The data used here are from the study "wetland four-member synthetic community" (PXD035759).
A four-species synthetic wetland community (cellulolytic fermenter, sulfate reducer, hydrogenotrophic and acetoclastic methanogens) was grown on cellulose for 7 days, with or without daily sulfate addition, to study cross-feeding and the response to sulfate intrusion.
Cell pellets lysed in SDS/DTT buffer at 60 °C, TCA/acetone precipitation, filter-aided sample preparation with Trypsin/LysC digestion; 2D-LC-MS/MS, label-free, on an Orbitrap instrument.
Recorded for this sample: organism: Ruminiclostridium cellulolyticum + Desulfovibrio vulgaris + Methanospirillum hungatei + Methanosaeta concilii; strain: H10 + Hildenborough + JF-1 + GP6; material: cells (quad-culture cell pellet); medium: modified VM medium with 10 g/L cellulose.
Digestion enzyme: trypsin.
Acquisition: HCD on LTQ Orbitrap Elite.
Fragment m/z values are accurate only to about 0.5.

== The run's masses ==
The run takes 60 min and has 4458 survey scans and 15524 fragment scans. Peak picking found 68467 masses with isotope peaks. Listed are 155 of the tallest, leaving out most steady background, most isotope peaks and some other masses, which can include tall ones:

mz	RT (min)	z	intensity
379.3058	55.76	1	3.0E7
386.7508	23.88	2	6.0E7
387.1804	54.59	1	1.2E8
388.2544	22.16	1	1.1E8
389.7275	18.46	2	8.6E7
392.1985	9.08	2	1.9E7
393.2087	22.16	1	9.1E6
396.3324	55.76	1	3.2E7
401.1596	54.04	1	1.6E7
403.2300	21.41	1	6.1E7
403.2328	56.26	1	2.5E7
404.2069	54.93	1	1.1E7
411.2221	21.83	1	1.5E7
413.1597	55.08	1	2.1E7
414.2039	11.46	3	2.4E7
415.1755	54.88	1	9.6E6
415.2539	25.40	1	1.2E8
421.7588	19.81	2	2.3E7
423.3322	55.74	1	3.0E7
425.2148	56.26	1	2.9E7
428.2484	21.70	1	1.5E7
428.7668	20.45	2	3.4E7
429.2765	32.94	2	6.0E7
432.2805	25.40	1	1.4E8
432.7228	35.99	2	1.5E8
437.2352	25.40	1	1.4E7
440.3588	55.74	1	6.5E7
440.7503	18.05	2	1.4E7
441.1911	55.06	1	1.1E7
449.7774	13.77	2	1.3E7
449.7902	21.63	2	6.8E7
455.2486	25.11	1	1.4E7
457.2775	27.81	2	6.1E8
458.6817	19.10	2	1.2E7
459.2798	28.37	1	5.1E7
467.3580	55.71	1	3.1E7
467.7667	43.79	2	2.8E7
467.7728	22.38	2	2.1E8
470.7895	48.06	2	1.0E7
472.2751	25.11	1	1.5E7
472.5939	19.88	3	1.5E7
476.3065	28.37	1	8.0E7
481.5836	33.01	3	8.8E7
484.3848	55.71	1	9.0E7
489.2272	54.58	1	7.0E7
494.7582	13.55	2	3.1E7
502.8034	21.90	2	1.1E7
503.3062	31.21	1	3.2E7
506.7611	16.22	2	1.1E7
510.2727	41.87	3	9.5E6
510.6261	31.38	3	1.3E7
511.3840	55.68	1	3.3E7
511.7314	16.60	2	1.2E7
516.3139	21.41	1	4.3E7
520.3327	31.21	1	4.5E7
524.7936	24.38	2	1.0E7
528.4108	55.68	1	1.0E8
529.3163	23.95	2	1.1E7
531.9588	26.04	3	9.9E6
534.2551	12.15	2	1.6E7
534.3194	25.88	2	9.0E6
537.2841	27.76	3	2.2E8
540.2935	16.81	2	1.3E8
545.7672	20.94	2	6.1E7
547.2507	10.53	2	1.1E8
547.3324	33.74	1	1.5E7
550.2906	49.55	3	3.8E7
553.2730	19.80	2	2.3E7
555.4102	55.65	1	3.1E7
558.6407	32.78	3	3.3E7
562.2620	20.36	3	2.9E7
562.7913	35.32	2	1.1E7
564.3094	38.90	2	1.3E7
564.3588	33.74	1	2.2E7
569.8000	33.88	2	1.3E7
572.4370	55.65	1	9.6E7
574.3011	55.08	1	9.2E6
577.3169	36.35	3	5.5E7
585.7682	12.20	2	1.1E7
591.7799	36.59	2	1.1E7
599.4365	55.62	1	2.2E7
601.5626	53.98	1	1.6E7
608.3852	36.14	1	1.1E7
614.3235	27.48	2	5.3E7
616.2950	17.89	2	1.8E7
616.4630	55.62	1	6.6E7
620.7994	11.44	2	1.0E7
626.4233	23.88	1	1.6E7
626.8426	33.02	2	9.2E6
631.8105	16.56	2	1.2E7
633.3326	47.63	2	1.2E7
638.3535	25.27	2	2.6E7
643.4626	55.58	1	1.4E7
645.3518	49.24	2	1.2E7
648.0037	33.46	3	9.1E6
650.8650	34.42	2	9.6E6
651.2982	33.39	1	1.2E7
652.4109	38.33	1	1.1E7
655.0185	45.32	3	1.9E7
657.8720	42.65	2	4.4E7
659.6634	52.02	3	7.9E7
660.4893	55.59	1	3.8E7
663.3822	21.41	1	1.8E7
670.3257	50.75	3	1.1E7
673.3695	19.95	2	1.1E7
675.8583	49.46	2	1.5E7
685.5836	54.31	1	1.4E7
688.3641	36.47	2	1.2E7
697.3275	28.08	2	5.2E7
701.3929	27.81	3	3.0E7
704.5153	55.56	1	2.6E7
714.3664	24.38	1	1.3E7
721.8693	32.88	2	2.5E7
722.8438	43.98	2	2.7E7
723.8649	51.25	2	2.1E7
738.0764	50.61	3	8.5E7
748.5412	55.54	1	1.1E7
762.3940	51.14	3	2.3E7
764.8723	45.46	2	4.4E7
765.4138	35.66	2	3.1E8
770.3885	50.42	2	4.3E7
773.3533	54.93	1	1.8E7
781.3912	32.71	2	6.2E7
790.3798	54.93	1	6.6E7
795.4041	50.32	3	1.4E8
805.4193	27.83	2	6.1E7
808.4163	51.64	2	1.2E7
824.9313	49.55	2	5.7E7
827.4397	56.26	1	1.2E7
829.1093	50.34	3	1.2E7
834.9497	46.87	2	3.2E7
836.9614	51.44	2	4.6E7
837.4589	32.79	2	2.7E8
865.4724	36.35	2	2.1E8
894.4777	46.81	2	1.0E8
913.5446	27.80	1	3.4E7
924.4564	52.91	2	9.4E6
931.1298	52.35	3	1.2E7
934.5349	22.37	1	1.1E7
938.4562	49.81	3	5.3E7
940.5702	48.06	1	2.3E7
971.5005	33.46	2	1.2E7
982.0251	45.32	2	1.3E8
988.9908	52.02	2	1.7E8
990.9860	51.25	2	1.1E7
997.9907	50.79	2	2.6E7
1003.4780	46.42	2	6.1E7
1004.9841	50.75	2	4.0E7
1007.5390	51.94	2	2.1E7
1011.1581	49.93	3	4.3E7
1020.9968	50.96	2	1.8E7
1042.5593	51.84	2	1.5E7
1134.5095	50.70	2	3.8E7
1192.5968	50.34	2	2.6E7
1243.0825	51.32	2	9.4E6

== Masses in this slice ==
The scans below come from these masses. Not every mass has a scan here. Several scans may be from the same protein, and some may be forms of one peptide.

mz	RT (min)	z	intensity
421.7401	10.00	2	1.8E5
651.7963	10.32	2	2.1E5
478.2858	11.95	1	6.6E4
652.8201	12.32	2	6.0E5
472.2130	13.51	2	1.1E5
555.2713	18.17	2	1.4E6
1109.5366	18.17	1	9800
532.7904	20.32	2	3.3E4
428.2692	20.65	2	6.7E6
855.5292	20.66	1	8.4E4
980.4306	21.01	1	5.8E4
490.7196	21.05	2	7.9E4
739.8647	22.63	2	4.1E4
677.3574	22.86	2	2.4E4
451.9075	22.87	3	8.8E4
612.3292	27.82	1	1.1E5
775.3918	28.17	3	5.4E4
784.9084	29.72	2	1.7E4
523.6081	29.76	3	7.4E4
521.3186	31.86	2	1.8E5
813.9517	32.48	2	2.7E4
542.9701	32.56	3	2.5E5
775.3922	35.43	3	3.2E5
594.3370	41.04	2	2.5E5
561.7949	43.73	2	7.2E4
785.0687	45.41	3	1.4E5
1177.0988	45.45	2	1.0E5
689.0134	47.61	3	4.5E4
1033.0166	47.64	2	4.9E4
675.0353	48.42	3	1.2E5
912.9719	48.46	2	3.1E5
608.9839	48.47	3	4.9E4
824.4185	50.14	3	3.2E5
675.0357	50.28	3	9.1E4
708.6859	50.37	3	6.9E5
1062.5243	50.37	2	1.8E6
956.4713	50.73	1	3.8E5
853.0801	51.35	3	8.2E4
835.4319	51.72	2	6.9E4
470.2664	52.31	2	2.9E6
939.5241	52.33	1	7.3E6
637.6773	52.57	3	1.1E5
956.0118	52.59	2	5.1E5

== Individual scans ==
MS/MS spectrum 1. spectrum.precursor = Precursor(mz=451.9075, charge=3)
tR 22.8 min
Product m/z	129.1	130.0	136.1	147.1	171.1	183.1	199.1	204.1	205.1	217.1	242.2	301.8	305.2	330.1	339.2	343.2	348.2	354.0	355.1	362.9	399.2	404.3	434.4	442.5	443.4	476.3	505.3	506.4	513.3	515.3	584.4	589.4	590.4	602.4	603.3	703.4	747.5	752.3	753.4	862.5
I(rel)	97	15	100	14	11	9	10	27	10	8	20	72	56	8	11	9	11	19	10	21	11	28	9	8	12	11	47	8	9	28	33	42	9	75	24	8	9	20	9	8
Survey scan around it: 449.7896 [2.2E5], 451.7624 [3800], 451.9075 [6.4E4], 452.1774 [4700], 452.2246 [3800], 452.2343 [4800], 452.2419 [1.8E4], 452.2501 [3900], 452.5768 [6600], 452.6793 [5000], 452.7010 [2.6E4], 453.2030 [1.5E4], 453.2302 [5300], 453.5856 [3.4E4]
Possible peptides: {"LKMTDYPTVTGK": "99%"}
From: S-layer domain protein (Ccel_3132, B8I097)
Peak identities: 129.1 -> y1-18; 136.1 -> imm(Y); 147.1 -> y1; 204.1 -> y2; 242.2 -> b2; 301.8 -> y6^2+; 305.2 -> y3; 404.3 -> y4; 505.3 -> y5; 506.4 -> y5 isotope; 589.4 -> b5; 590.4 -> b5 isotope; 602.4 -> y6; 603.3 -> y6 isotope; 747.5 -> y7-18; 752.3 -> b6; 753.4 -> b6 isotope; 862.5 -> y8-18

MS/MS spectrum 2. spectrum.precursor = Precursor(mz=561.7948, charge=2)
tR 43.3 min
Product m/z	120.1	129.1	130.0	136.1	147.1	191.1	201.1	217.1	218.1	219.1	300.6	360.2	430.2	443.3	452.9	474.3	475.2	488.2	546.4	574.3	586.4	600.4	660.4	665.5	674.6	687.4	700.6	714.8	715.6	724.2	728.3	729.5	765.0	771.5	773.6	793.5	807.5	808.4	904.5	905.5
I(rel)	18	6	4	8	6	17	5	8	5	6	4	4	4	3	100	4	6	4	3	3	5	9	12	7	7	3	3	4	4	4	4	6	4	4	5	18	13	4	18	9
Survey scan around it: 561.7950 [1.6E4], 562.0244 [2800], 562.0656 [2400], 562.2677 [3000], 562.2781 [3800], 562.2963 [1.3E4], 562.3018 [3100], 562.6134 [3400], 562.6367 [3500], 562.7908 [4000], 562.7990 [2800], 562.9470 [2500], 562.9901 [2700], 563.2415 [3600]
Possible peptides: {"FAPFDDVLAK": "99%"}
From: D-isomer specific 2-hydroxyacid dehydrogenase NAD-binding (Ccel_3425, B8I1S8)
Peak identities: 129.1 -> y1-18; 147.1 -> y1; 191.1 -> a2; 218.1 -> y2; 219.1 -> b2; 430.2 -> y4; 452.9 -> y8^2+; 660.4 -> y6; 807.5 -> y7; 808.4 -> y7 isotope; 904.5 -> y8; 905.5 -> b8

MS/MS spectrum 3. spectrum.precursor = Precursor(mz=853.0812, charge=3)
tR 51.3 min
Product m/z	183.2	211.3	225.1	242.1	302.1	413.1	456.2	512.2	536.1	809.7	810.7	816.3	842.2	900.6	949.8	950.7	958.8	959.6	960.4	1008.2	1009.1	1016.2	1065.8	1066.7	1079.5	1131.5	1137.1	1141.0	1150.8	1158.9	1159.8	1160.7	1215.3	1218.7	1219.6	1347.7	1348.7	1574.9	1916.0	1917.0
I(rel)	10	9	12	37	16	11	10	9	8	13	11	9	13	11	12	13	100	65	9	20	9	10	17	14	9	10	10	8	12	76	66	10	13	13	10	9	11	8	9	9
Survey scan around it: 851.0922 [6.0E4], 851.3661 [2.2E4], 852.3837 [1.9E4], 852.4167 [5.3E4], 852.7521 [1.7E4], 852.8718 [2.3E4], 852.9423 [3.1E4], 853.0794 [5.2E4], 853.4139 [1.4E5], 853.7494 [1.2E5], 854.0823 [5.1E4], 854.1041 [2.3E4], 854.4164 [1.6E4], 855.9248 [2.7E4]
Possible peptides: {"IQGEDVPIMNLESDEGFFNKFK": "99%"}
From: Septum site-determining protein MinD (Ccel_2558, B8I6C1)
Peak identities: 225.1 -> b2-17; 242.1 -> b2; 536.1 -> y4; 949.8 -> y16-18^2+ or y16-17^2+; 958.8 -> y16^2+; 1008.2 -> y17^2+; 1016.2 -> y8; 1065.8 -> y18^2+; 1079.5 -> b10-18; 1131.5 -> y9; 1158.9 -> y20^2+; 1218.7 -> y10; 1219.6 -> y10 isotope; 1347.7 -> y11; 1574.9 -> y13; 1916.0 -> y16; 1917.0 -> y16 isotope

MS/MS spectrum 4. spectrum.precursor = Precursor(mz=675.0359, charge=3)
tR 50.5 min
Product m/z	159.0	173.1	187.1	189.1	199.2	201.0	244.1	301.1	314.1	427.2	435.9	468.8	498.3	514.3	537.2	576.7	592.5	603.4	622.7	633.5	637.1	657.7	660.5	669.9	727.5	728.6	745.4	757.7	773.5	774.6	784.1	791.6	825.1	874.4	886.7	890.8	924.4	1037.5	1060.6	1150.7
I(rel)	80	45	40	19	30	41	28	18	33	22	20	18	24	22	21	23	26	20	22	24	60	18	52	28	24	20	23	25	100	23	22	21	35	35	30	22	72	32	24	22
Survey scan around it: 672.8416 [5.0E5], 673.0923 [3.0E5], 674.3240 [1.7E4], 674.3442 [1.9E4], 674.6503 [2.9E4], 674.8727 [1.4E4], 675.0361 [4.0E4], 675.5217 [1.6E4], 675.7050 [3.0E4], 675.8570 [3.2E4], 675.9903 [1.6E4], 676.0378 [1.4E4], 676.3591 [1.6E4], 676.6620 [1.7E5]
Possible peptides: {"DADRIVGLLEANELRNPK": "90%"}
From: Septum site-determining protein MinD (Ccel_2558, B8I6C1)
Peak identities: 159.0 -> a2; 187.1 -> b2; 244.1 -> y2; 314.1 -> y5^2+; 435.9 -> y7^2+; 514.3 -> y4; 592.5 -> y10^2+; 637.1 -> y17^3+; 727.5 -> b7; 890.8 -> b16^2+

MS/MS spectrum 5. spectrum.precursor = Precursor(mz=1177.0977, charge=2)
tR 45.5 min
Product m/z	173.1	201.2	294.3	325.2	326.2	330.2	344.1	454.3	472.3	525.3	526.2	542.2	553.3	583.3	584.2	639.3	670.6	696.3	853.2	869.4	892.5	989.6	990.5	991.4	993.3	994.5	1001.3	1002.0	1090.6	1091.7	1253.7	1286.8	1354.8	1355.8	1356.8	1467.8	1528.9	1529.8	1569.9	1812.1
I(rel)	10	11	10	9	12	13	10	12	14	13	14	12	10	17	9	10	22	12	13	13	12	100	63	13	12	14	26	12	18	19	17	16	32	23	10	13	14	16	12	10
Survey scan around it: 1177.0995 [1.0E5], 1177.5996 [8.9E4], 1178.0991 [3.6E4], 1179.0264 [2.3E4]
Possible peptides: {"QTIEAGANTITYTPPTSAELFK": "90%"}
From: Hydrolase (Ccel_2433, B8I5M7)
Peak identities: 294.3 -> y2; 325.2 -> b3-18; 326.2 -> b3-17; 454.3 -> b4-18; 472.3 -> b4; 525.3 -> b5-18; 526.2 -> b5-17; 583.3 -> b6-17; 869.4 -> b9-17; 892.5 -> y8; 989.6 -> y9; 990.5 -> y9 isotope; 1090.6 -> y10; 1253.7 -> y11; 1354.8 -> y12; 1355.8 -> y12 isotope; 1467.8 -> y13

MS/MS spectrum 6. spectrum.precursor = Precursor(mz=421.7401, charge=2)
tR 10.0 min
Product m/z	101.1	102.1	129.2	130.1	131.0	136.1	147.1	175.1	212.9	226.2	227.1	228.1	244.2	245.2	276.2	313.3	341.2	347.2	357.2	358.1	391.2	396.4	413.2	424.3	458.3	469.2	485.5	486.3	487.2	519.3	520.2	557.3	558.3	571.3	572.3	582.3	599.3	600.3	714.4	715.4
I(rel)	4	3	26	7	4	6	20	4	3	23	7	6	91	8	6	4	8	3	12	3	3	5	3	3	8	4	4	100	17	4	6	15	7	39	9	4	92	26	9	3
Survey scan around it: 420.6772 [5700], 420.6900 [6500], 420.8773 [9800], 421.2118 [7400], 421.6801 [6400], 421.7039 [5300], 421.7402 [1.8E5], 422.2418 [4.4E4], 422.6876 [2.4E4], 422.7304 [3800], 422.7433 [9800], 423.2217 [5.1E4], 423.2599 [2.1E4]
Possible peptides: {"RAEEIPK": "99%"}
From: Helix-turn-helix domain protein (Ccel_3076, B8I936)
Peak identities: 129.2 -> a1; 147.1 -> y1; 226.2 -> y2-18; 228.1 -> b2; 244.2 -> y2; 357.2 -> b3 or y3; 458.3 -> a4; 486.3 -> y4; 487.2 -> y4 isotope; 571.3 -> a5; 582.3 -> b5-17; 599.3 -> b5; 600.3 -> b5 isotope

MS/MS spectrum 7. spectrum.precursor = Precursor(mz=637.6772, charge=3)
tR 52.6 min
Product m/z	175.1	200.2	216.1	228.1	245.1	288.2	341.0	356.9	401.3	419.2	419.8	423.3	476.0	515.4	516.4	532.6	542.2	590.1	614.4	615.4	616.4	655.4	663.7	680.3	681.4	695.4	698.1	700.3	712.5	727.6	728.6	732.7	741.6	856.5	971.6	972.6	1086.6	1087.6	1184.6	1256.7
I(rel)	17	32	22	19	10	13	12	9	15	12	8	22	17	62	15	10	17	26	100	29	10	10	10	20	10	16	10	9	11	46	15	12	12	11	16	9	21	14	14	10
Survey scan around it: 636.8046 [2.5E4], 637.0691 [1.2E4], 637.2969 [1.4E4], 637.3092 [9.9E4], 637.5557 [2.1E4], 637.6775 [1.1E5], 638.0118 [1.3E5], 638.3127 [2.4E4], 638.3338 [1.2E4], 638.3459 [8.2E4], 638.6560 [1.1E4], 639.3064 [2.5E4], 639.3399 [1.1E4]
Possible peptides: {"NIANELGLDDEIVNLIR": "99%"}
From: Aspartokinase (Ccel_0528, B8I6L8)
Peak identities: 175.1 -> y1; 200.2 -> a2; 228.1 -> b2; 288.2 -> y2; 401.3 -> y3; 515.4 -> y4; 516.4 -> y4 isotope; 542.2 -> b5; 614.4 -> y5; 615.4 -> y5 isotope; 655.4 -> b6; 695.4 -> b7-17; 712.5 -> b7; 727.6 -> y6; 728.6 -> y6 isotope; 856.5 -> y7; 971.6 -> y8; 972.6 -> y8 isotope; 1086.6 -> y9; 1087.6 -> y9 isotope; 1184.6 -> b11; 1256.7 -> y11

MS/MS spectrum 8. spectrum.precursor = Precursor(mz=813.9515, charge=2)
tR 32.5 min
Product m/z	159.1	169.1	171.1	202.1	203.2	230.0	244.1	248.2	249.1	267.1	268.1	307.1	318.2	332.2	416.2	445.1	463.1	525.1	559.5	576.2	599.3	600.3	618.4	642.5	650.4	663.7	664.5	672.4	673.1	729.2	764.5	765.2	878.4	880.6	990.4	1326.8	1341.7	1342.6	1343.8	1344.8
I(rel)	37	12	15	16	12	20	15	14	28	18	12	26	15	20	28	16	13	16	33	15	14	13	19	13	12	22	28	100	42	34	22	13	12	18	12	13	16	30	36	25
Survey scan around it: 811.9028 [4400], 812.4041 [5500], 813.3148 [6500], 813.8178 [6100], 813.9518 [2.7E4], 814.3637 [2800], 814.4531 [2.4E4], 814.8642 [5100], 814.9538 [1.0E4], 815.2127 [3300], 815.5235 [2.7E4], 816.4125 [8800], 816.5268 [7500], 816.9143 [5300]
Possible peptides: {"VAIPEGYEIQVRPR": "90%"}
From: dUTP diphosphatase (Ccel_0177, B8I4L1)
Peak identities: 171.1 -> b2; 559.5 -> y9^2+; 672.4 -> y11^2+; 729.2 -> y12^2+; 764.5 -> y13^2+; 880.6 -> y7-17; 1343.8 -> y11; 1344.8 -> y11 isotope

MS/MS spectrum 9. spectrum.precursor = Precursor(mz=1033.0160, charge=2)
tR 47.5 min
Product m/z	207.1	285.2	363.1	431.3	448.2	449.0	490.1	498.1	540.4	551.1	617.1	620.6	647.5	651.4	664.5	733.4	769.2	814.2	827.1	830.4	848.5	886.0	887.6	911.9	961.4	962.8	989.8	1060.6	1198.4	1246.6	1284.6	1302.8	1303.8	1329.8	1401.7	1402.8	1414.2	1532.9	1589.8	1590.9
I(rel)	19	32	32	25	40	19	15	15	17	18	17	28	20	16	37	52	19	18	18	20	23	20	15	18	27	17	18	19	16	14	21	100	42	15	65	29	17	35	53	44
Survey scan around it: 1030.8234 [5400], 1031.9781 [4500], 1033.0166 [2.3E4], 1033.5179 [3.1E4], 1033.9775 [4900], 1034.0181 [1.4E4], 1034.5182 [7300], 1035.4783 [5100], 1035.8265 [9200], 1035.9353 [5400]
Possible peptides: {"YAGALGMVGGQVIDLQSEEK": "99%"}
From: Farnesyl diphosphate synthase (Ccel_1902, B8I3A7)
Peak identities: 207.1 -> a2; 363.1 -> b4; 448.2 -> a5; 620.6 -> y5; 664.5 -> b7; 733.4 -> y6; 830.4 -> y7-18; 848.5 -> y7; 887.6 -> y17^2+; 961.4 -> y8; 1060.6 -> y9; 1284.6 -> y12-18; 1302.8 -> y12; 1303.8 -> y12 isotope; 1401.7 -> y13; 1402.8 -> y13 isotope; 1532.9 -> y14; 1589.8 -> y15; 1590.9 -> y15 isotope

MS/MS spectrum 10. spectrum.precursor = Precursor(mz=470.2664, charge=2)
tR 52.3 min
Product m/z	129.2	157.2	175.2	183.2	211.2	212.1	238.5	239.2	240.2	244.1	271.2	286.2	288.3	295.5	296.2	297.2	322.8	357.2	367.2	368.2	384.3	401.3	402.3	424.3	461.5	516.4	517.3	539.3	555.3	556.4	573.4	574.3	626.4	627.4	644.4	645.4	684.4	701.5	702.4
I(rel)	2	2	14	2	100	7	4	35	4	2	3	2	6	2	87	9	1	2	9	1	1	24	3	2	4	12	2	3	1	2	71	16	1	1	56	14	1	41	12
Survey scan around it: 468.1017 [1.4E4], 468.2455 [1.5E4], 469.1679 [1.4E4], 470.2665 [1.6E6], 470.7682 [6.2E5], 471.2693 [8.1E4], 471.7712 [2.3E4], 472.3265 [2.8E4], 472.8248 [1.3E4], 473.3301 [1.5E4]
Possible peptides: {"PTPNEIIR": "90%"}
From: Hydrolase (Ccel_2433, B8I5M7)
Peak identities: 157.2 -> y1-18; 175.2 -> y1; 271.2 -> y2-17; 288.3 -> y2; 296.2 -> b3; 401.3 -> y3; 402.3 -> y3 isotope; 461.5 -> prec-18^2+; 539.3 -> b5; 644.4 -> y5; 645.4 -> y5 isotope

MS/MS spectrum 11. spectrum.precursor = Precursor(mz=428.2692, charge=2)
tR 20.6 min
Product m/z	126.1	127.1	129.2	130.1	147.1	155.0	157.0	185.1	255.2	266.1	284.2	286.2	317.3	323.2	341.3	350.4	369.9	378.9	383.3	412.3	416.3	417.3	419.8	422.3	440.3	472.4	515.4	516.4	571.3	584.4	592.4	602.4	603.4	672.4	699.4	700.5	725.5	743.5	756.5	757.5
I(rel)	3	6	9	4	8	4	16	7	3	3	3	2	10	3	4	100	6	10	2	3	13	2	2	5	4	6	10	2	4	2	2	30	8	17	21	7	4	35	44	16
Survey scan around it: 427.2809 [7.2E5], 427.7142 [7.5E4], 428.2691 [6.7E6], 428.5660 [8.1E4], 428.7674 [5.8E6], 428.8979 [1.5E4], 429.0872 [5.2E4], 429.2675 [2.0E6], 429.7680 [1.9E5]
Possible peptides: {"VGPSVVGIK": "99%"}
From: Peptidase S1 and S6 chymotrypsin/Hap (Ccel_1890, B8I395)
Peak identities: 129.2 -> a2 or y1-18; 147.1 -> y1; 157.0 -> b2; 317.3 -> y3; 323.2 -> b4-18; 350.4 -> y7^2+; 378.9 -> y8^2+; 412.3 -> a5; 416.3 -> y4; 417.3 -> y4 isotope; 422.3 -> b5-18; 440.3 -> b5; 515.4 -> y5; 516.4 -> y5 isotope; 584.4 -> y6-18; 602.4 -> y6; 603.4 -> y6 isotope; 699.4 -> y7; 700.5 -> y7 isotope; 756.5 -> y8; 757.5 -> y8 isotope

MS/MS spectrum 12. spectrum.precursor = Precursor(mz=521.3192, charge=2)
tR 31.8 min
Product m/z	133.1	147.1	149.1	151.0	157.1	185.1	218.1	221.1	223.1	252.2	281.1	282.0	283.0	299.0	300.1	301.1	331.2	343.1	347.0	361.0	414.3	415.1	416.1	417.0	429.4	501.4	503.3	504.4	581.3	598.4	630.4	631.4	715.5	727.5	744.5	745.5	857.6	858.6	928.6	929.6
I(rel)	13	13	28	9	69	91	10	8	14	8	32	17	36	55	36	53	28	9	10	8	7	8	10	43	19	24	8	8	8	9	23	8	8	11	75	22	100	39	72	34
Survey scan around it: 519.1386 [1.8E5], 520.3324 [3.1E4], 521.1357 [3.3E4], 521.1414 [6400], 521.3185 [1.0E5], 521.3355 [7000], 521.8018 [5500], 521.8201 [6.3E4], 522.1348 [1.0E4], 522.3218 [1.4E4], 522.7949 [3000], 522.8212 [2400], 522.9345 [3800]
Possible peptides: {"IALNEGILAK": "99%"}
From: S-layer domain protein (Ccel_3132, B8I097)
Peak identities: 147.1 -> y1; 157.1 -> a2; 185.1 -> b2; 218.1 -> y2; 331.2 -> y3; 429.4 -> y8^2+; 501.4 -> y5; 581.3 -> b6-17; 598.4 -> b6; 630.4 -> y6; 631.4 -> y6 isotope; 727.5 -> y7-17; 744.5 -> y7; 745.5 -> y7 isotope; 857.6 -> y8; 858.6 -> y8 isotope; 928.6 -> y9; 929.6 -> y9 isotope

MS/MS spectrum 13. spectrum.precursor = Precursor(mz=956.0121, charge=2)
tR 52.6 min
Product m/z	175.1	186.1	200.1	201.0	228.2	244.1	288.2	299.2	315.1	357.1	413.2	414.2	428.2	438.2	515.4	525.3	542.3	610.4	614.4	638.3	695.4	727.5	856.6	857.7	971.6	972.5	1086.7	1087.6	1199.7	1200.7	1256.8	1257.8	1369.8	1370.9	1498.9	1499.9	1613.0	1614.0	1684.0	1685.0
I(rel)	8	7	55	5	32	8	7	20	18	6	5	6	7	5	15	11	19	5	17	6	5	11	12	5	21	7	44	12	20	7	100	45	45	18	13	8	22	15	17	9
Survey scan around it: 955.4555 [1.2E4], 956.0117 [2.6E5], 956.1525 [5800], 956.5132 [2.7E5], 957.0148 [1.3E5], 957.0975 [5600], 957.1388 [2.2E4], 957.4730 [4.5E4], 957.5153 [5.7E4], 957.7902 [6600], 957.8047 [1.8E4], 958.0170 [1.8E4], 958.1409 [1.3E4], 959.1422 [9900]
Same neutral mass as scan 7, in a different charge state and at about the same time. Recurring here: scan 7's y2, y4, y5, y6, y7, y8, y9 and y11.
Possible peptides: {"NIANELGLDDEIVNLIR": "99%"}
From: Aspartokinase (Ccel_0528, B8I6L8)
Peak identities: 175.1 -> y1; 200.1 -> a2; 228.2 -> b2; 288.2 -> y2; 299.2 -> b3; 413.2 -> b4; 515.4 -> y4; 525.3 -> b5-17; 542.3 -> b5; 614.4 -> y5; 638.3 -> b6-17; 695.4 -> b7-17; 727.5 -> y6; 856.6 -> y7; 857.7 -> y7 isotope; 971.6 -> y8; 972.5 -> y8 isotope; 1086.7 -> y9; 1087.6 -> y9 isotope; 1199.7 -> y10; 1200.7 -> y10 isotope; 1256.8 -> y11; 1257.8 -> y11 isotope; 1369.8 -> y12; 1370.9 -> y12 isotope; 1498.9 -> y13; 1499.9 -> y13 isotope; 1613.0 -> y14; 1614.0 -> y14 isotope; 1684.0 -> y15; 1685.0 -> y15 isotope

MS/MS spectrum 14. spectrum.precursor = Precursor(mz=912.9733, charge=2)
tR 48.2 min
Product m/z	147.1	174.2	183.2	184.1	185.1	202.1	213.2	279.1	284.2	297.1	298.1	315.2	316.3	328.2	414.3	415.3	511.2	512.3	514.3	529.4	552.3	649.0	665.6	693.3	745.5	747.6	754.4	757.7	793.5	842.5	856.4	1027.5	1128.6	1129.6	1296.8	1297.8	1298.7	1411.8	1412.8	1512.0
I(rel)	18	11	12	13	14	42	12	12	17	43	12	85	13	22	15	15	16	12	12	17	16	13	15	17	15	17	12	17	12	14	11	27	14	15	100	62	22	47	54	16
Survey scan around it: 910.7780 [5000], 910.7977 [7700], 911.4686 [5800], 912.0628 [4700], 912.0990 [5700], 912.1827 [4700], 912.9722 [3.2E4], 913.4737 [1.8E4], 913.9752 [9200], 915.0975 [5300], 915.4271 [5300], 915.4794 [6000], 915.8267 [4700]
Possible peptides: {"NSLVDPATYAQIEYIK": "99%"}
From: Uncharacterized protein (Ccel_3063, B8I923)
Peak identities: 147.1 -> y1; 174.2 -> a2; 184.1 -> b2-18; 185.1 -> b2-17; 202.1 -> b2; 297.1 -> b3-18; 315.2 -> b3; 414.3 -> b4; 511.2 -> b5-18; 514.3 -> y8^2+; 529.4 -> b5; 552.3 -> y4; 649.0 -> y11^2+; 665.6 -> y5; 793.5 -> y6; 856.4 -> y15^2+; 1027.5 -> y8; 1128.6 -> y9; 1296.8 -> y11; 1297.8 -> y11 isotope; 1411.8 -> y12

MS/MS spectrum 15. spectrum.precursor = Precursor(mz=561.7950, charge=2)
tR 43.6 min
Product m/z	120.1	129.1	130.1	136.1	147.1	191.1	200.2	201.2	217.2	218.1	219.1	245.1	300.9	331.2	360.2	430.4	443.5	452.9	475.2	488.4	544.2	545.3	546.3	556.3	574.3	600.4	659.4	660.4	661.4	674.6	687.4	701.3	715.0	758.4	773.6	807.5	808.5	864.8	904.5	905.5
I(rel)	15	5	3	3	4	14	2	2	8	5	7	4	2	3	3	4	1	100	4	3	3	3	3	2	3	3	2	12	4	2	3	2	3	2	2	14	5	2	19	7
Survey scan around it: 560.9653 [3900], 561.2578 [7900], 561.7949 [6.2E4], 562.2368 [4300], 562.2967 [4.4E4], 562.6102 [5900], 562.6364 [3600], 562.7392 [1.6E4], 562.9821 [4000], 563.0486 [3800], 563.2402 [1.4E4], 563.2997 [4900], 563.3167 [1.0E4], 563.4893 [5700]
The same precursor as scan 2 and at about the same time. Shared peaks include that scan's b8, y1, y2, y4, y6, y7, y8 and y8^2+.
Possible peptides: {"FAPFDDVLAK": "99%"}
From: D-isomer specific 2-hydroxyacid dehydrogenase NAD-binding (Ccel_3425, B8I1S8)
Peak identities: 129.1 -> y1-18; 147.1 -> y1; 191.1 -> a2; 200.2 -> y2-18; 218.1 -> y2; 219.1 -> b2; 331.2 -> y3; 430.4 -> y4; 452.9 -> y8^2+; 488.4 -> y9^2+; 660.4 -> y6; 661.4 -> y6 isotope; 807.5 -> y7; 808.5 -> y7 isotope; 904.5 -> y8; 905.5 -> b8

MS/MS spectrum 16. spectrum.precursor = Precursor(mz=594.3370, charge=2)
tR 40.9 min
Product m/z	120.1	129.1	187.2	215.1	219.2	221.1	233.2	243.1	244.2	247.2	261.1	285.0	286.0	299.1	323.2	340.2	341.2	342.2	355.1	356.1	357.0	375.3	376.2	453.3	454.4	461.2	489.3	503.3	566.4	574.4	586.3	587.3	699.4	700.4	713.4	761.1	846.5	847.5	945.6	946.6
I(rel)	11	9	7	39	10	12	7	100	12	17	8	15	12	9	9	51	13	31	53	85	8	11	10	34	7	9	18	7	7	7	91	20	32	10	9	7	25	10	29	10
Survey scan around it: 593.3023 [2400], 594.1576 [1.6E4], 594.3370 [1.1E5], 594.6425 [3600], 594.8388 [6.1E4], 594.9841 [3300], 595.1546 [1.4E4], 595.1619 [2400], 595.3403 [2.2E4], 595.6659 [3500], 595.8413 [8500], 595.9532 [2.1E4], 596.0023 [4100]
Possible peptides: {"IEVFLPNKID": "99%"}
From: Peptidase S1 and S6 chymotrypsin/Hap (Ccel_1890, B8I395)
Peak identities: 120.1 -> imm(F); 215.1 -> a2; 243.1 -> b2; 247.2 -> y2; 342.2 -> b3; 375.3 -> y3; 461.2 -> a4; 489.3 -> y4 or b4; 574.4 -> a5; 586.3 -> y5; 587.3 -> y5 isotope; 699.4 -> y6; 700.4 -> y6 isotope; 846.5 -> y7; 847.5 -> y7 isotope; 945.6 -> y8; 946.6 -> y8 isotope

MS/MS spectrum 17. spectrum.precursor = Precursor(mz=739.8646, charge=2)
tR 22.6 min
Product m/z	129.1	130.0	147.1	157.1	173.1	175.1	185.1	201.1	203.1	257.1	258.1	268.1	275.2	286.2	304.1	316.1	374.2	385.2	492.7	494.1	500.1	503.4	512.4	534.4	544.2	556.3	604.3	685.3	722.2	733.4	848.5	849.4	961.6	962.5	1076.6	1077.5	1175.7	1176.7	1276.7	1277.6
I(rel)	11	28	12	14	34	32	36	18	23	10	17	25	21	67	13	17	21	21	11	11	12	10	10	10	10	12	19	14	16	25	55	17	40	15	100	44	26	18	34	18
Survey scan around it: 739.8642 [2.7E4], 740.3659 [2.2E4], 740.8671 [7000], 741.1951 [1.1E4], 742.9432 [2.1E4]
Possible peptides: no peptide assigned

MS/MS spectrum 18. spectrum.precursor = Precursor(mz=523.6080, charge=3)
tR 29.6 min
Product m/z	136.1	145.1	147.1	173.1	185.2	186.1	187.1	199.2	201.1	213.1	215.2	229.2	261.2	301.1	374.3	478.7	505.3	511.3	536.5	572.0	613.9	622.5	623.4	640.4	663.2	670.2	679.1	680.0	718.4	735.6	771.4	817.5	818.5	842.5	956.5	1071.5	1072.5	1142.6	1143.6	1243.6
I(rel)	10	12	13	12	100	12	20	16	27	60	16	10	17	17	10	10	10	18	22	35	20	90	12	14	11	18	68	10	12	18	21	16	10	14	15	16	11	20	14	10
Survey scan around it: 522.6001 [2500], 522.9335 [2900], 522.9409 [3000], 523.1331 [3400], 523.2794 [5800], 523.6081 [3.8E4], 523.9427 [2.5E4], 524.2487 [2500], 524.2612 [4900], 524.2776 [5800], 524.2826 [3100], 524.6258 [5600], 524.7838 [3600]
Possible peptides: {"VLITADNAMEHLNK": "99%"}
From: Uncharacterized protein (Ccel_1441, B8I1W9)
Peak identities: 147.1 -> y1; 185.2 -> a2; 213.1 -> b2; 261.2 -> y2; 374.3 -> y3; 478.7 -> y8^2+; 511.3 -> y4; 536.5 -> y9^2+; 572.0 -> y10^2+; 622.5 -> y11^2+; 640.4 -> y5; 679.1 -> y12^2+; 735.6 -> y13^2+; 771.4 -> y6; 842.5 -> y7; 956.5 -> y8; 1071.5 -> y9; 1072.5 -> y9 isotope; 1142.6 -> y10; 1143.6 -> y10 isotope; 1243.6 -> y11

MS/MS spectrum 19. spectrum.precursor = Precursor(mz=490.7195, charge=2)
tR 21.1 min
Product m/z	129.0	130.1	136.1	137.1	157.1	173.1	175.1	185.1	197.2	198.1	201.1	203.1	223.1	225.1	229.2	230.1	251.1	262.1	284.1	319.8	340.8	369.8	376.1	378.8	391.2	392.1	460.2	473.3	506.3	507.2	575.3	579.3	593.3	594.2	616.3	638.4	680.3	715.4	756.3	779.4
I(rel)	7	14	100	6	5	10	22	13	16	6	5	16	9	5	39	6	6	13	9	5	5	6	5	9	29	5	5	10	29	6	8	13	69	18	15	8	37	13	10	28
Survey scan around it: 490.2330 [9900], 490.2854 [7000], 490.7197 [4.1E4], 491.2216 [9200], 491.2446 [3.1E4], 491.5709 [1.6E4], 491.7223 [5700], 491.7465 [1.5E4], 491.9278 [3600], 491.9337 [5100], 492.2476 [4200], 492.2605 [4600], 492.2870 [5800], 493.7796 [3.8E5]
Possible peptides: {"[Gln->pyro-Glu]-QLYSDSER": "99%"}
From: Stage 0 sporulation protein A homolog (Ccel_2425, B8I5L9)
Peak identities: 136.1 -> imm(Y); 157.1 -> y1-18; 175.1 -> y1; 197.2 -> a2; 225.1 -> b2; 378.8 -> y6^2+; 391.2 -> y3; 392.1 -> y3 isotope; 506.3 -> y4; 507.2 -> y4 isotope; 575.3 -> y5-18; 593.3 -> y5; 594.2 -> y5 isotope; 756.3 -> y6

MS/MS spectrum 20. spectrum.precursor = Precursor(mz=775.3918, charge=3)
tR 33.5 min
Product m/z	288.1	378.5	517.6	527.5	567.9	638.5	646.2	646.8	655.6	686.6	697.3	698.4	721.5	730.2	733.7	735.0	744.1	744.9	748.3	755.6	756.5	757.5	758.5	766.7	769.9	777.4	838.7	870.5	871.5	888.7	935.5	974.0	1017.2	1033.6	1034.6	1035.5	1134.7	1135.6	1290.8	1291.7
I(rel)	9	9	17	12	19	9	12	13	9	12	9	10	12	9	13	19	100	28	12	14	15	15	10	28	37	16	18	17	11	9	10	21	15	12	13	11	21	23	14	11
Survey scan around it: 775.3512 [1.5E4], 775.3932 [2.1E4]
Possible peptides: unassigned

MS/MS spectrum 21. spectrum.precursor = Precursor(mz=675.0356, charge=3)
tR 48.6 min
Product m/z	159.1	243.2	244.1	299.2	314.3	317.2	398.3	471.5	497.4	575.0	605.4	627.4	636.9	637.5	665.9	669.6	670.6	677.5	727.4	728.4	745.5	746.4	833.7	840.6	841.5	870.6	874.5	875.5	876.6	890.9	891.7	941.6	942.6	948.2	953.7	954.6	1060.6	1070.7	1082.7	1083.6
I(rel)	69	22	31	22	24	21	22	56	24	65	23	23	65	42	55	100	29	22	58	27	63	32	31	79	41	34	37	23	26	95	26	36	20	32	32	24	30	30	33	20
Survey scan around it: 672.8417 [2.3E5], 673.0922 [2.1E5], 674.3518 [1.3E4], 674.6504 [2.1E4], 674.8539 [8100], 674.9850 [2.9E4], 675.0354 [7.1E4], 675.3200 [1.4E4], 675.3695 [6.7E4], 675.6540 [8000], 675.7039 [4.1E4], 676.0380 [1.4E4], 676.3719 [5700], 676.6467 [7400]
The same precursor as scan 4, but 2 min earlier. Recurring here: scan 4's b7, b16^2+, y2, y5^2+ and y17^3+.
Possible peptides: {"DADRIVGLLEANELRNPK": "99%"}
From: Septum site-determining protein MinD (Ccel_2558, B8I6C1)
Peak identities: 159.1 -> a2; 244.1 -> y2; 314.3 -> y5^2+; 471.5 -> y8^2+; 497.4 -> y4-17; 575.0 -> y15^3+; 627.4 -> y5; 636.9 -> y17^3+; 677.5 -> y12^2+; 727.4 -> b7; 728.4 -> b7 isotope; 833.7 -> b15^2+; 840.6 -> b8; 841.5 -> b8 isotope; 870.6 -> y7; 890.9 -> b16^2+; 941.6 -> y8; 942.6 -> y8 isotope; 953.7 -> b9; 1070.7 -> y9; 1082.7 -> b10; 1083.6 -> b10 isotope

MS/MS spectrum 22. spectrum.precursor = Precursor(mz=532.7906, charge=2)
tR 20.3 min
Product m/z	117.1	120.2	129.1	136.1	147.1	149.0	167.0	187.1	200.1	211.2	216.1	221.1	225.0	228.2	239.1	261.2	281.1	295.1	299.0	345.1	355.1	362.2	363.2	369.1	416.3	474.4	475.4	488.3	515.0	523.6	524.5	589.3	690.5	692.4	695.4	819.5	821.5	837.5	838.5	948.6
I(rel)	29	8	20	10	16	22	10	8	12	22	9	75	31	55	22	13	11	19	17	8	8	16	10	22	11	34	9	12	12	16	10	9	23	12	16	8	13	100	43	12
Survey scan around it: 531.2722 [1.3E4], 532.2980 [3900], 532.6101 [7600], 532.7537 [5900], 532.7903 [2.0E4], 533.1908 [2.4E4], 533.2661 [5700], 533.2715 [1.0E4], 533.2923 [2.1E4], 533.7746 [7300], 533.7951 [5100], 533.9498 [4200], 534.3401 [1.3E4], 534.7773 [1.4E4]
Possible peptides: {"VQFTNITNK": "99%"}
From: Diguanylate cyclase with GAF sensor (Ccel_1885, B8I390)
Peak identities: 120.2 -> imm(F); 129.1 -> y1-18; 147.1 -> y1; 200.1 -> a2; 211.2 -> b2-17; 228.2 -> b2; 261.2 -> y2; 295.1 -> y5^2+; 362.2 -> y3; 474.4 -> y8-18^2+; 523.6 -> prec-18^2+; 589.3 -> y5; 690.5 -> y6; 819.5 -> y7-18; 837.5 -> y7; 838.5 -> y7 isotope; 948.6 -> y8-17

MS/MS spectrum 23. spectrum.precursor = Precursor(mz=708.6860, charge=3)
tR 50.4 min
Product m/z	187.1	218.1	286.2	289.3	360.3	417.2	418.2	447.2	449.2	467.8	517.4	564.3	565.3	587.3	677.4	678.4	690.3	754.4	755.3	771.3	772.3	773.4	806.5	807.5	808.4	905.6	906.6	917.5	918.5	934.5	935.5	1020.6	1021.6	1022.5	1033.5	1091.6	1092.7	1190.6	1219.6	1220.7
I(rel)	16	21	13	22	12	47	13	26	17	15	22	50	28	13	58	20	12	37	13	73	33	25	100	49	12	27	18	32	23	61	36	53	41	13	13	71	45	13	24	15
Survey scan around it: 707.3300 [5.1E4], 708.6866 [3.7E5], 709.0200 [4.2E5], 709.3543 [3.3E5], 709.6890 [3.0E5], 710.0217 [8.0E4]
Possible peptides: {"ANNM[Oxidation]PAGVYVADVELFGAAAK": "99%"}
From: Peptidase S1 and S6 chymotrypsin/Hap (Ccel_1890, B8I395)
Peak identities: 218.1 -> y2; 289.3 -> y3; 360.3 -> y4; 417.2 -> y5; 418.2 -> y5 isotope; 447.2 -> b4; 467.8 -> b9^2+; 517.4 -> b10^2+; 564.3 -> y6; 677.4 -> y7; 678.4 -> y7 isotope; 771.3 -> b8; 772.3 -> b8 isotope; 806.5 -> y8; 807.5 -> y8 isotope; 905.6 -> y9; 906.6 -> y9 isotope; 917.5 -> b9-17; 934.5 -> b9; 935.5 -> b9 isotope; 1020.6 -> y10; 1021.6 -> y10 isotope; 1033.5 -> b10; 1091.6 -> y11; 1092.7 -> y11 isotope; 1190.6 -> y12; 1219.6 -> b12; 1220.7 -> b12 isotope

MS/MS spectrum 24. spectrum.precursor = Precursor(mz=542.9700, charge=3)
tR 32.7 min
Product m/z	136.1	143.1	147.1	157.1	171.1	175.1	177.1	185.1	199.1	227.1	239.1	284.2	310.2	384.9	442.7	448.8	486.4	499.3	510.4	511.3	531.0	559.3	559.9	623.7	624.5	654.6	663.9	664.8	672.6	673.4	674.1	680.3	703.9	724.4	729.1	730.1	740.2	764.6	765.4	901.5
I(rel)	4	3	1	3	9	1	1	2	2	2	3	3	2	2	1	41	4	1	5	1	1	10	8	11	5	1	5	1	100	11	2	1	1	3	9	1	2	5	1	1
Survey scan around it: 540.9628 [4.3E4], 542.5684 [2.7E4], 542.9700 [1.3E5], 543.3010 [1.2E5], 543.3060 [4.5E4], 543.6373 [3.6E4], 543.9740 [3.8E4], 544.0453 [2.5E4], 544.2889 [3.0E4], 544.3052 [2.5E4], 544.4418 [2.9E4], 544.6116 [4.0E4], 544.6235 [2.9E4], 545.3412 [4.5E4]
The same neutral mass as scan 8, in a different charge state and at about the same time. Recurring here: scan 8's b2, y9^2+, y11^2+, y12^2+ and y13^2+.
Possible peptides: {"VAIPEGYEIQVRPR": "99%"}
From: dUTP diphosphatase (Ccel_0177, B8I4L1)
Peak identities: 136.1 -> imm(Y); 143.1 -> a2; 157.1 -> y1-18; 171.1 -> b2; 284.2 -> b3; 448.8 -> y11^3+; 486.4 -> y12^3+; 559.3 -> y9^2+; 623.7 -> y10^2+; 672.6 -> y11^2+; 729.1 -> y12^2+; 764.6 -> y13^2+

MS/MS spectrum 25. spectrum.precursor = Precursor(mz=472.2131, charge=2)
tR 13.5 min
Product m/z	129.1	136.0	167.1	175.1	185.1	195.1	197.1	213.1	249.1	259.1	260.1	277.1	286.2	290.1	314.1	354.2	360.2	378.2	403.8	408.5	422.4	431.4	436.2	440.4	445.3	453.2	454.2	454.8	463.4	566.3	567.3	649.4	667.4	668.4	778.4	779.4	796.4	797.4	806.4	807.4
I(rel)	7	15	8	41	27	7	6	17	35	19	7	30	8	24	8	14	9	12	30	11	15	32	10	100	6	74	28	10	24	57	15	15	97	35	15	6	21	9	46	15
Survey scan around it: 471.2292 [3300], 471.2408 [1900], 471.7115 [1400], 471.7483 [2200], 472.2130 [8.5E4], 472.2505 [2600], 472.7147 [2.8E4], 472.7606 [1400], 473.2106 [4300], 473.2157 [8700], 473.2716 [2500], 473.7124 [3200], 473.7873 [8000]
Possible peptides: {"M[Oxidation]ETLYDR": "99%"}
From: Helix-turn-helix domain protein (Ccel_3076, B8I936)
Peak identities: 136.0 -> imm(Y); 175.1 -> y1; 249.1 -> a2; 259.1 -> b2-18; 277.1 -> b2; 290.1 -> y2; 360.2 -> b3-18; 378.2 -> b3; 436.2 -> y3-17; 453.2 -> y3; 454.2 -> y3 isotope; 463.4 -> prec-18^2+; 566.3 -> y4; 567.3 -> y4 isotope; 649.4 -> y5-18; 667.4 -> y5; 668.4 -> y5 isotope; 778.4 -> y6-18; 796.4 -> y6; 797.4 -> y6 isotope

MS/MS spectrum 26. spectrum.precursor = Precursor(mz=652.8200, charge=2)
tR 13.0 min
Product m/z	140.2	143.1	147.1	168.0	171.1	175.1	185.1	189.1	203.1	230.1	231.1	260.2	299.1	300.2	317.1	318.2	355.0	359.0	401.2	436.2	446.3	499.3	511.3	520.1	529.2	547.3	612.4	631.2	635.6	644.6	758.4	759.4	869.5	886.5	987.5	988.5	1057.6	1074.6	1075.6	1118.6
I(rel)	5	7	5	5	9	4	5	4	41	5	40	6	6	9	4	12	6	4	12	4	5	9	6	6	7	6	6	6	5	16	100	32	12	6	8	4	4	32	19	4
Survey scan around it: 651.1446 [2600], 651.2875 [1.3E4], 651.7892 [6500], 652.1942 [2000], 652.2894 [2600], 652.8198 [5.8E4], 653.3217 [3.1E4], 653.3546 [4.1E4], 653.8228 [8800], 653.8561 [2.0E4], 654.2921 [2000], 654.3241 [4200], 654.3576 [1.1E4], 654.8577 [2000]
Possible peptides: {"TESTQPNTGELK": "99%"}
From: Peptidase S1 and S6 chymotrypsin/Hap (Ccel_1890, B8I395)
Peak identities: 147.1 -> y1; 203.1 -> a2; 231.1 -> b2; 260.2 -> y2; 300.2 -> b3-18; 318.2 -> b3; 401.2 -> b4-18; 446.3 -> y4; 529.2 -> b5-18; 758.4 -> y7; 759.4 -> y7 isotope; 869.5 -> y8-17; 886.5 -> y8; 987.5 -> y9; 988.5 -> y9 isotope; 1057.6 -> y10-17; 1074.6 -> y10; 1075.6 -> y10 isotope

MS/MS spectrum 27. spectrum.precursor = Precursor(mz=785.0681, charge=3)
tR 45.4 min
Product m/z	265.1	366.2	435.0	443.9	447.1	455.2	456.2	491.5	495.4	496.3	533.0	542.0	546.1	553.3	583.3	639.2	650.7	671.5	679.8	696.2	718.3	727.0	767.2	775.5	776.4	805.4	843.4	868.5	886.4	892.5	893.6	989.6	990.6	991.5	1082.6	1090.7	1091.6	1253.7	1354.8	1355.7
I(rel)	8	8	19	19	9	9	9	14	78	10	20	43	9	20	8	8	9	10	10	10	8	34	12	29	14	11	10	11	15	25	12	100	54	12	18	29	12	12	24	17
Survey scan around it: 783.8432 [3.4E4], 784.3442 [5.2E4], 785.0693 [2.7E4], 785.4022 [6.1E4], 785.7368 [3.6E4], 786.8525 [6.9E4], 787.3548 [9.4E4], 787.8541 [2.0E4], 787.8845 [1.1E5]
Same neutral mass as scan 5, at another charge and at about the same time. Shared peaks include scan 5's y8, y9, y10, y11 and y12.
Possible peptides: {"QTIEAGANTITYTPPTSAELFK": "90%"}
From: Hydrolase (Ccel_2433, B8I5M7)
Peak identities: 443.9 -> b9^2+; 455.2 -> b4-17; 495.4 -> y9^2+; 542.0 -> b11-18^2+; 546.1 -> y10^2+; 583.3 -> b6-17; 671.5 -> b7; 868.5 -> b9-18 or y16-18^2+; 886.4 -> b9; 892.5 -> y8; 893.6 -> y8 isotope; 989.6 -> y9; 990.6 -> y9 isotope; 1082.6 -> b11-18; 1090.7 -> y10; 1091.6 -> y10 isotope; 1253.7 -> y11; 1354.8 -> y12; 1355.7 -> y12 isotope

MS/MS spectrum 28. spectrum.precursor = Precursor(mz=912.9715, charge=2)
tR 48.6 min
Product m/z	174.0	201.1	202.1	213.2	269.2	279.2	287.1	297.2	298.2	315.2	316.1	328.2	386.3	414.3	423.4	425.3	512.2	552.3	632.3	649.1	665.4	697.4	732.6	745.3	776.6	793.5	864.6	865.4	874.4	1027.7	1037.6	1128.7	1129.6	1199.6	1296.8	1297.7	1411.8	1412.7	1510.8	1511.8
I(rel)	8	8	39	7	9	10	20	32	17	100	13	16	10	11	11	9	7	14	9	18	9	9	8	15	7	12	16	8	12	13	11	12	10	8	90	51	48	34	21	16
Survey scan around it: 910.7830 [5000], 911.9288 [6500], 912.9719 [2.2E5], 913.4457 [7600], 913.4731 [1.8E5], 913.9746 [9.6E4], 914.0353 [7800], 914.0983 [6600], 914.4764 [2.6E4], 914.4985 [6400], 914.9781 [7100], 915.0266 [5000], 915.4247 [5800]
Same precursor as scan 14 and at about the same time. Shared peaks include scan 14's y4, y5, y6, y8, y9, y11, y11^2+ and y12.
Possible peptides: {"NSLVDPATYAQIEYIK": "99%"}
From: Uncharacterized protein (Ccel_3063, B8I923)
Peak identities: 174.0 -> a2; 202.1 -> b2; 297.2 -> b3-18; 315.2 -> b3; 386.3 -> a4; 414.3 -> b4; 423.4 -> y3; 512.2 -> b5-17; 552.3 -> y4; 649.1 -> y11^2+; 665.4 -> y5; 697.4 -> b7; 776.6 -> y6-17; 793.5 -> y6; 864.6 -> y7; 865.4 -> y7 isotope; 1027.7 -> y8; 1128.7 -> y9; 1129.6 -> y9 isotope; 1199.6 -> y10; 1296.8 -> y11; 1297.7 -> y11 isotope; 1411.8 -> y12; 1412.7 -> y12 isotope; 1510.8 -> y13; 1511.8 -> y13 isotope

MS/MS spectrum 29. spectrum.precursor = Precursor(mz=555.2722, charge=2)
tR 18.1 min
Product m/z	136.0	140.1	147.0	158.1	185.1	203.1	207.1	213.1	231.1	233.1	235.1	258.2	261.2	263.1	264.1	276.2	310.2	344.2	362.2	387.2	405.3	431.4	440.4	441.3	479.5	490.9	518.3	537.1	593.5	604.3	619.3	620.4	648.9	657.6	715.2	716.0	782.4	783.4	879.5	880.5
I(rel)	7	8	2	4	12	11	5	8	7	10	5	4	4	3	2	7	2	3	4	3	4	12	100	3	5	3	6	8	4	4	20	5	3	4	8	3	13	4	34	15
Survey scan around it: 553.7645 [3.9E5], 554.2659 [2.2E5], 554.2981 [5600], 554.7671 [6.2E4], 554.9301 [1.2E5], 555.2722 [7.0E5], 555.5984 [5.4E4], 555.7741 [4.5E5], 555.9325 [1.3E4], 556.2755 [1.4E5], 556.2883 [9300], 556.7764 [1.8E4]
Possible peptides: {"ETPYTLEEK": "99%"}
From: dUTP diphosphatase (Ccel_0177, B8I4L1)
Peak identities: 136.0 -> imm(Y); 147.0 -> y1; 203.1 -> a2; 213.1 -> b2-18; 231.1 -> b2; 258.2 -> y2-18; 276.2 -> y2; 387.2 -> y3-18; 405.3 -> y3; 431.4 -> y7-18^2+; 440.4 -> y7^2+; 490.9 -> y8^2+; 518.3 -> y4; 619.3 -> y5; 620.4 -> y5 isotope; 782.4 -> y6; 783.4 -> y6 isotope; 879.5 -> y7; 880.5 -> y7 isotope

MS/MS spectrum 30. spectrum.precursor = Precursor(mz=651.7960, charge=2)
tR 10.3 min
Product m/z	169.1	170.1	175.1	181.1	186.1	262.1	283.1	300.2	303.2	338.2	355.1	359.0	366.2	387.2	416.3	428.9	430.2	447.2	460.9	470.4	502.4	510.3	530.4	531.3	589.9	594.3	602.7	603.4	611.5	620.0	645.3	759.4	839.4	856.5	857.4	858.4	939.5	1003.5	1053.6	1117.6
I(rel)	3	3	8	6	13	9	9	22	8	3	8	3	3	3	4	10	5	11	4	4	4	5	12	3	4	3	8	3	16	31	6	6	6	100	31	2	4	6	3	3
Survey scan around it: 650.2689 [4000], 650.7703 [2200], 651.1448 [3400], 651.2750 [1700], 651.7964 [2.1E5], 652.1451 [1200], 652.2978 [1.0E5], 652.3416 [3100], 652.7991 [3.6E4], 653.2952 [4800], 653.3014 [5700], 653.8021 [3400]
Possible peptides: {"ANNM[Oxidation]PNDNIQR": "99%"}
From: Probable transcriptional regulatory protein Ccel_0181 (Ccel_0181, B8I4L5)
Peak identities: 169.1 -> b2-17; 175.1 -> y1; 186.1 -> b2; 283.1 -> b3-17; 300.2 -> b3; 303.2 -> y2; 416.3 -> y3; 428.9 -> y7^2+; 430.2 -> b4-17; 447.2 -> b4; 502.4 -> y8^2+; 530.4 -> y4; 531.3 -> y4 isotope; 645.3 -> y5; 759.4 -> y6; 839.4 -> y7-17; 856.5 -> y7; 857.4 -> y7 isotope; 1003.5 -> y8; 1117.6 -> y9

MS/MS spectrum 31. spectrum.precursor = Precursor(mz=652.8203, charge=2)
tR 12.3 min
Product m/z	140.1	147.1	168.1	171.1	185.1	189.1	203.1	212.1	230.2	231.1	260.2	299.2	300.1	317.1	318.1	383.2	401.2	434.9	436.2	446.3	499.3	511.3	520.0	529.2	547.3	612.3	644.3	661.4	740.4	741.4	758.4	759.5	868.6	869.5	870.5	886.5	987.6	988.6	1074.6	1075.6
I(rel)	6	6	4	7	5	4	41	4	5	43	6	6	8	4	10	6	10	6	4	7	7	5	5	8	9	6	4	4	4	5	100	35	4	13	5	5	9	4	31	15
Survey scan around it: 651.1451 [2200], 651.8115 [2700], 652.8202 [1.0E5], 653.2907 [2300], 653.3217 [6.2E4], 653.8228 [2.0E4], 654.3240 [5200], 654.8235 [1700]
Same precursor as scan 26. Shared peaks include that scan's b3, y1, y2, y4, y7, y8, y9 and y10.
Possible peptides: {"TESTQPNTGELK": "99%"}
From: Peptidase S1 and S6 chymotrypsin/Hap (Ccel_1890, B8I395)
Peak identities: 147.1 -> y1; 203.1 -> a2; 231.1 -> b2; 260.2 -> y2; 300.1 -> b3-18; 318.1 -> b3; 401.2 -> b4-18; 446.3 -> y4; 547.3 -> b5 or y5; 661.4 -> y6; 758.4 -> y7; 759.5 -> y7 isotope; 868.6 -> y8-18; 869.5 -> y8-17; 870.5 -> y8-17 isotope; 886.5 -> y8; 987.6 -> y9; 988.6 -> y9 isotope; 1074.6 -> y10; 1075.6 -> y10 isotope

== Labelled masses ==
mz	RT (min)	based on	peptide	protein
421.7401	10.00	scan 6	RAEEIPK	Helix-turn-helix domain protein (B8I936)
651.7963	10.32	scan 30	ANNM[Oxidation]PNDNIQR	Ccel_0181
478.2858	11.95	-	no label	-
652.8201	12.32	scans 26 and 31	TESTQPNTGELK	Peptidase S1 and S6 chymotrypsin/Hap (B8I395)
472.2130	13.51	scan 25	M[Oxidation]ETLYDR	Helix-turn-helix domain protein (B8I936)
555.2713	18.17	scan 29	ETPYTLEEK	dUTP diphosphatase (B8I4L1)
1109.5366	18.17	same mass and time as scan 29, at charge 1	ETPYTLEEK	dUTP diphosphatase (B8I4L1)
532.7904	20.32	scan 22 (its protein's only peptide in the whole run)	VQFTNITNK	Diguanylate cyclase with GAF sensor (B8I390) (rests on one peptide)
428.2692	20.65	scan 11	VGPSVVGIK	Peptidase S1 and S6 chymotrypsin/Hap (B8I395)
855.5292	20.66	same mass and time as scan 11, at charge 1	VGPSVVGIK	Peptidase S1 and S6 chymotrypsin/Hap (B8I395)
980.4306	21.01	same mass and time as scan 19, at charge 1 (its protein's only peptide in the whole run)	[Gln->pyro-Glu]-QLYSDSER	Stage 0 sporulation protein A homolog (B8I5L9) (rests on one peptide)
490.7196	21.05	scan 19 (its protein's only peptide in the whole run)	[Gln->pyro-Glu]-QLYSDSER	Stage 0 sporulation protein A homolog (B8I5L9) (rests on one peptide)
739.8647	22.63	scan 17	no label	-
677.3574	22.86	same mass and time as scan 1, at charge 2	LKMTDYPTVTGK	S-layer domain protein (B8I097)
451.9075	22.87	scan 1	LKMTDYPTVTGK	S-layer domain protein (B8I097)
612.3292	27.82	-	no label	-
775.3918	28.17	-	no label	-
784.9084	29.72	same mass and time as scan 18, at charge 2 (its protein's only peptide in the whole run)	VLITADNAMEHLNK	Uncharacterized protein (B8I1W9) (rests on one peptide)
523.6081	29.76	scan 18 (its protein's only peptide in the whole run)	VLITADNAMEHLNK	Uncharacterized protein (B8I1W9) (rests on one peptide)
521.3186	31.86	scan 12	IALNEGILAK	S-layer domain protein (B8I097)
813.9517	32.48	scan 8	VAIPEGYEIQVRPR	dUTP diphosphatase (B8I4L1)
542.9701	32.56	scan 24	VAIPEGYEIQVRPR	dUTP diphosphatase (B8I4L1)
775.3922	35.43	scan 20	no label	-
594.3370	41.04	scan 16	IEVFLPNKID	Peptidase S1 and S6 chymotrypsin/Hap (B8I395)
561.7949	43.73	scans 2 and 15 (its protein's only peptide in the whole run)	FAPFDDVLAK	D-isomer specific 2-hydroxyacid dehydrogenase NAD-binding (B8I1S8) (rests on one peptide)
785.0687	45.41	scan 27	QTIEAGANTITYTPPTSAELFK	Hydrolase (B8I5M7)
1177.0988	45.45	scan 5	QTIEAGANTITYTPPTSAELFK	Hydrolase (B8I5M7)
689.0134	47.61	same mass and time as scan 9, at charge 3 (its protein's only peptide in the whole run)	YAGALGMVGGQVIDLQSEEK	Farnesyl diphosphate synthase (B8I3A7) (rests on one peptide)
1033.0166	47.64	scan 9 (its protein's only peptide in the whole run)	YAGALGMVGGQVIDLQSEEK	Farnesyl diphosphate synthase (B8I3A7) (rests on one peptide)
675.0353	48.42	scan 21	DADRIVGLLEANELRNPK	Septum site-determining protein MinD (B8I6C1)
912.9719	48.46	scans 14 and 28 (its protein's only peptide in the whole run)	NSLVDPATYAQIEYIK	Uncharacterized protein (B8I923) (rests on one peptide)
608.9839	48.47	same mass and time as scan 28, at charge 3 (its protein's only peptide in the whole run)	NSLVDPATYAQIEYIK	Uncharacterized protein (B8I923) (rests on one peptide)
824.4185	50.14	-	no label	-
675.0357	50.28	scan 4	DADRIVGLLEANELRNPK	Septum site-determining protein MinD (B8I6C1)
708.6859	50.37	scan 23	ANNM[Oxidation]PAGVYVADVELFGAAAK	Peptidase S1 and S6 chymotrypsin/Hap (B8I395)
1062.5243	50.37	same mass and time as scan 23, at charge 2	ANNM[Oxidation]PAGVYVADVELFGAAAK	Peptidase S1 and S6 chymotrypsin/Hap (B8I395)
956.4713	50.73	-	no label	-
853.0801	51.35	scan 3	IQGEDVPIMNLESDEGFFNKFK	Septum site-determining protein MinD (B8I6C1)
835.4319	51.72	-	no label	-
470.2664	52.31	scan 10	PTPNEIIR	Hydrolase (B8I5M7)
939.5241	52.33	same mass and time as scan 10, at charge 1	PTPNEIIR	Hydrolase (B8I5M7)
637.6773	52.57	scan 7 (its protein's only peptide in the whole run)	NIANELGLDDEIVNLIR	Aspartokinase (B8I6L8) (rests on one peptide)
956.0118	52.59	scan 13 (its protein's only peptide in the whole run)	NIANELGLDDEIVNLIR	Aspartokinase (B8I6L8) (rests on one peptide)

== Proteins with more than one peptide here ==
- Scans 1 and 12: 2 peptides of S-layer domain protein (Ccel_3132, B8I097). These scans cover residues 128-137 and 197-208 of its 478 residues.
- Scans 3, 4 and 21: 2 peptides of Septum site-determining protein MinD (Ccel_2558, B8I6C1). These scans cover residues 151-168 and 237-258 of its 266 residues.
- Scans 5, 10 and 27: 2 peptides of Hydrolase (Ccel_2433, B8I5M7). These scans cover residues 112-119 and 188-209 of its 219 residues.
- Scans 6 and 25: 2 peptides of Helix-turn-helix domain protein (Ccel_3076, B8I936). These scans cover residues 1-7 and 83-89 of its 116 residues.
- Scans 8, 24 and 29: 2 peptides of dUTP diphosphatase (Ccel_0177, B8I4L1). These scans cover residues 51-64 and 107-115 of its 167 residues.
- Scans 11, 16, 23, 26 and 31: 4 peptides of Peptidase S1 and S6 chymotrypsin/Hap (Ccel_1890, B8I395). These scans cover residues 182-193, 212-220, 274-283 and 444-464 of its 521 residues.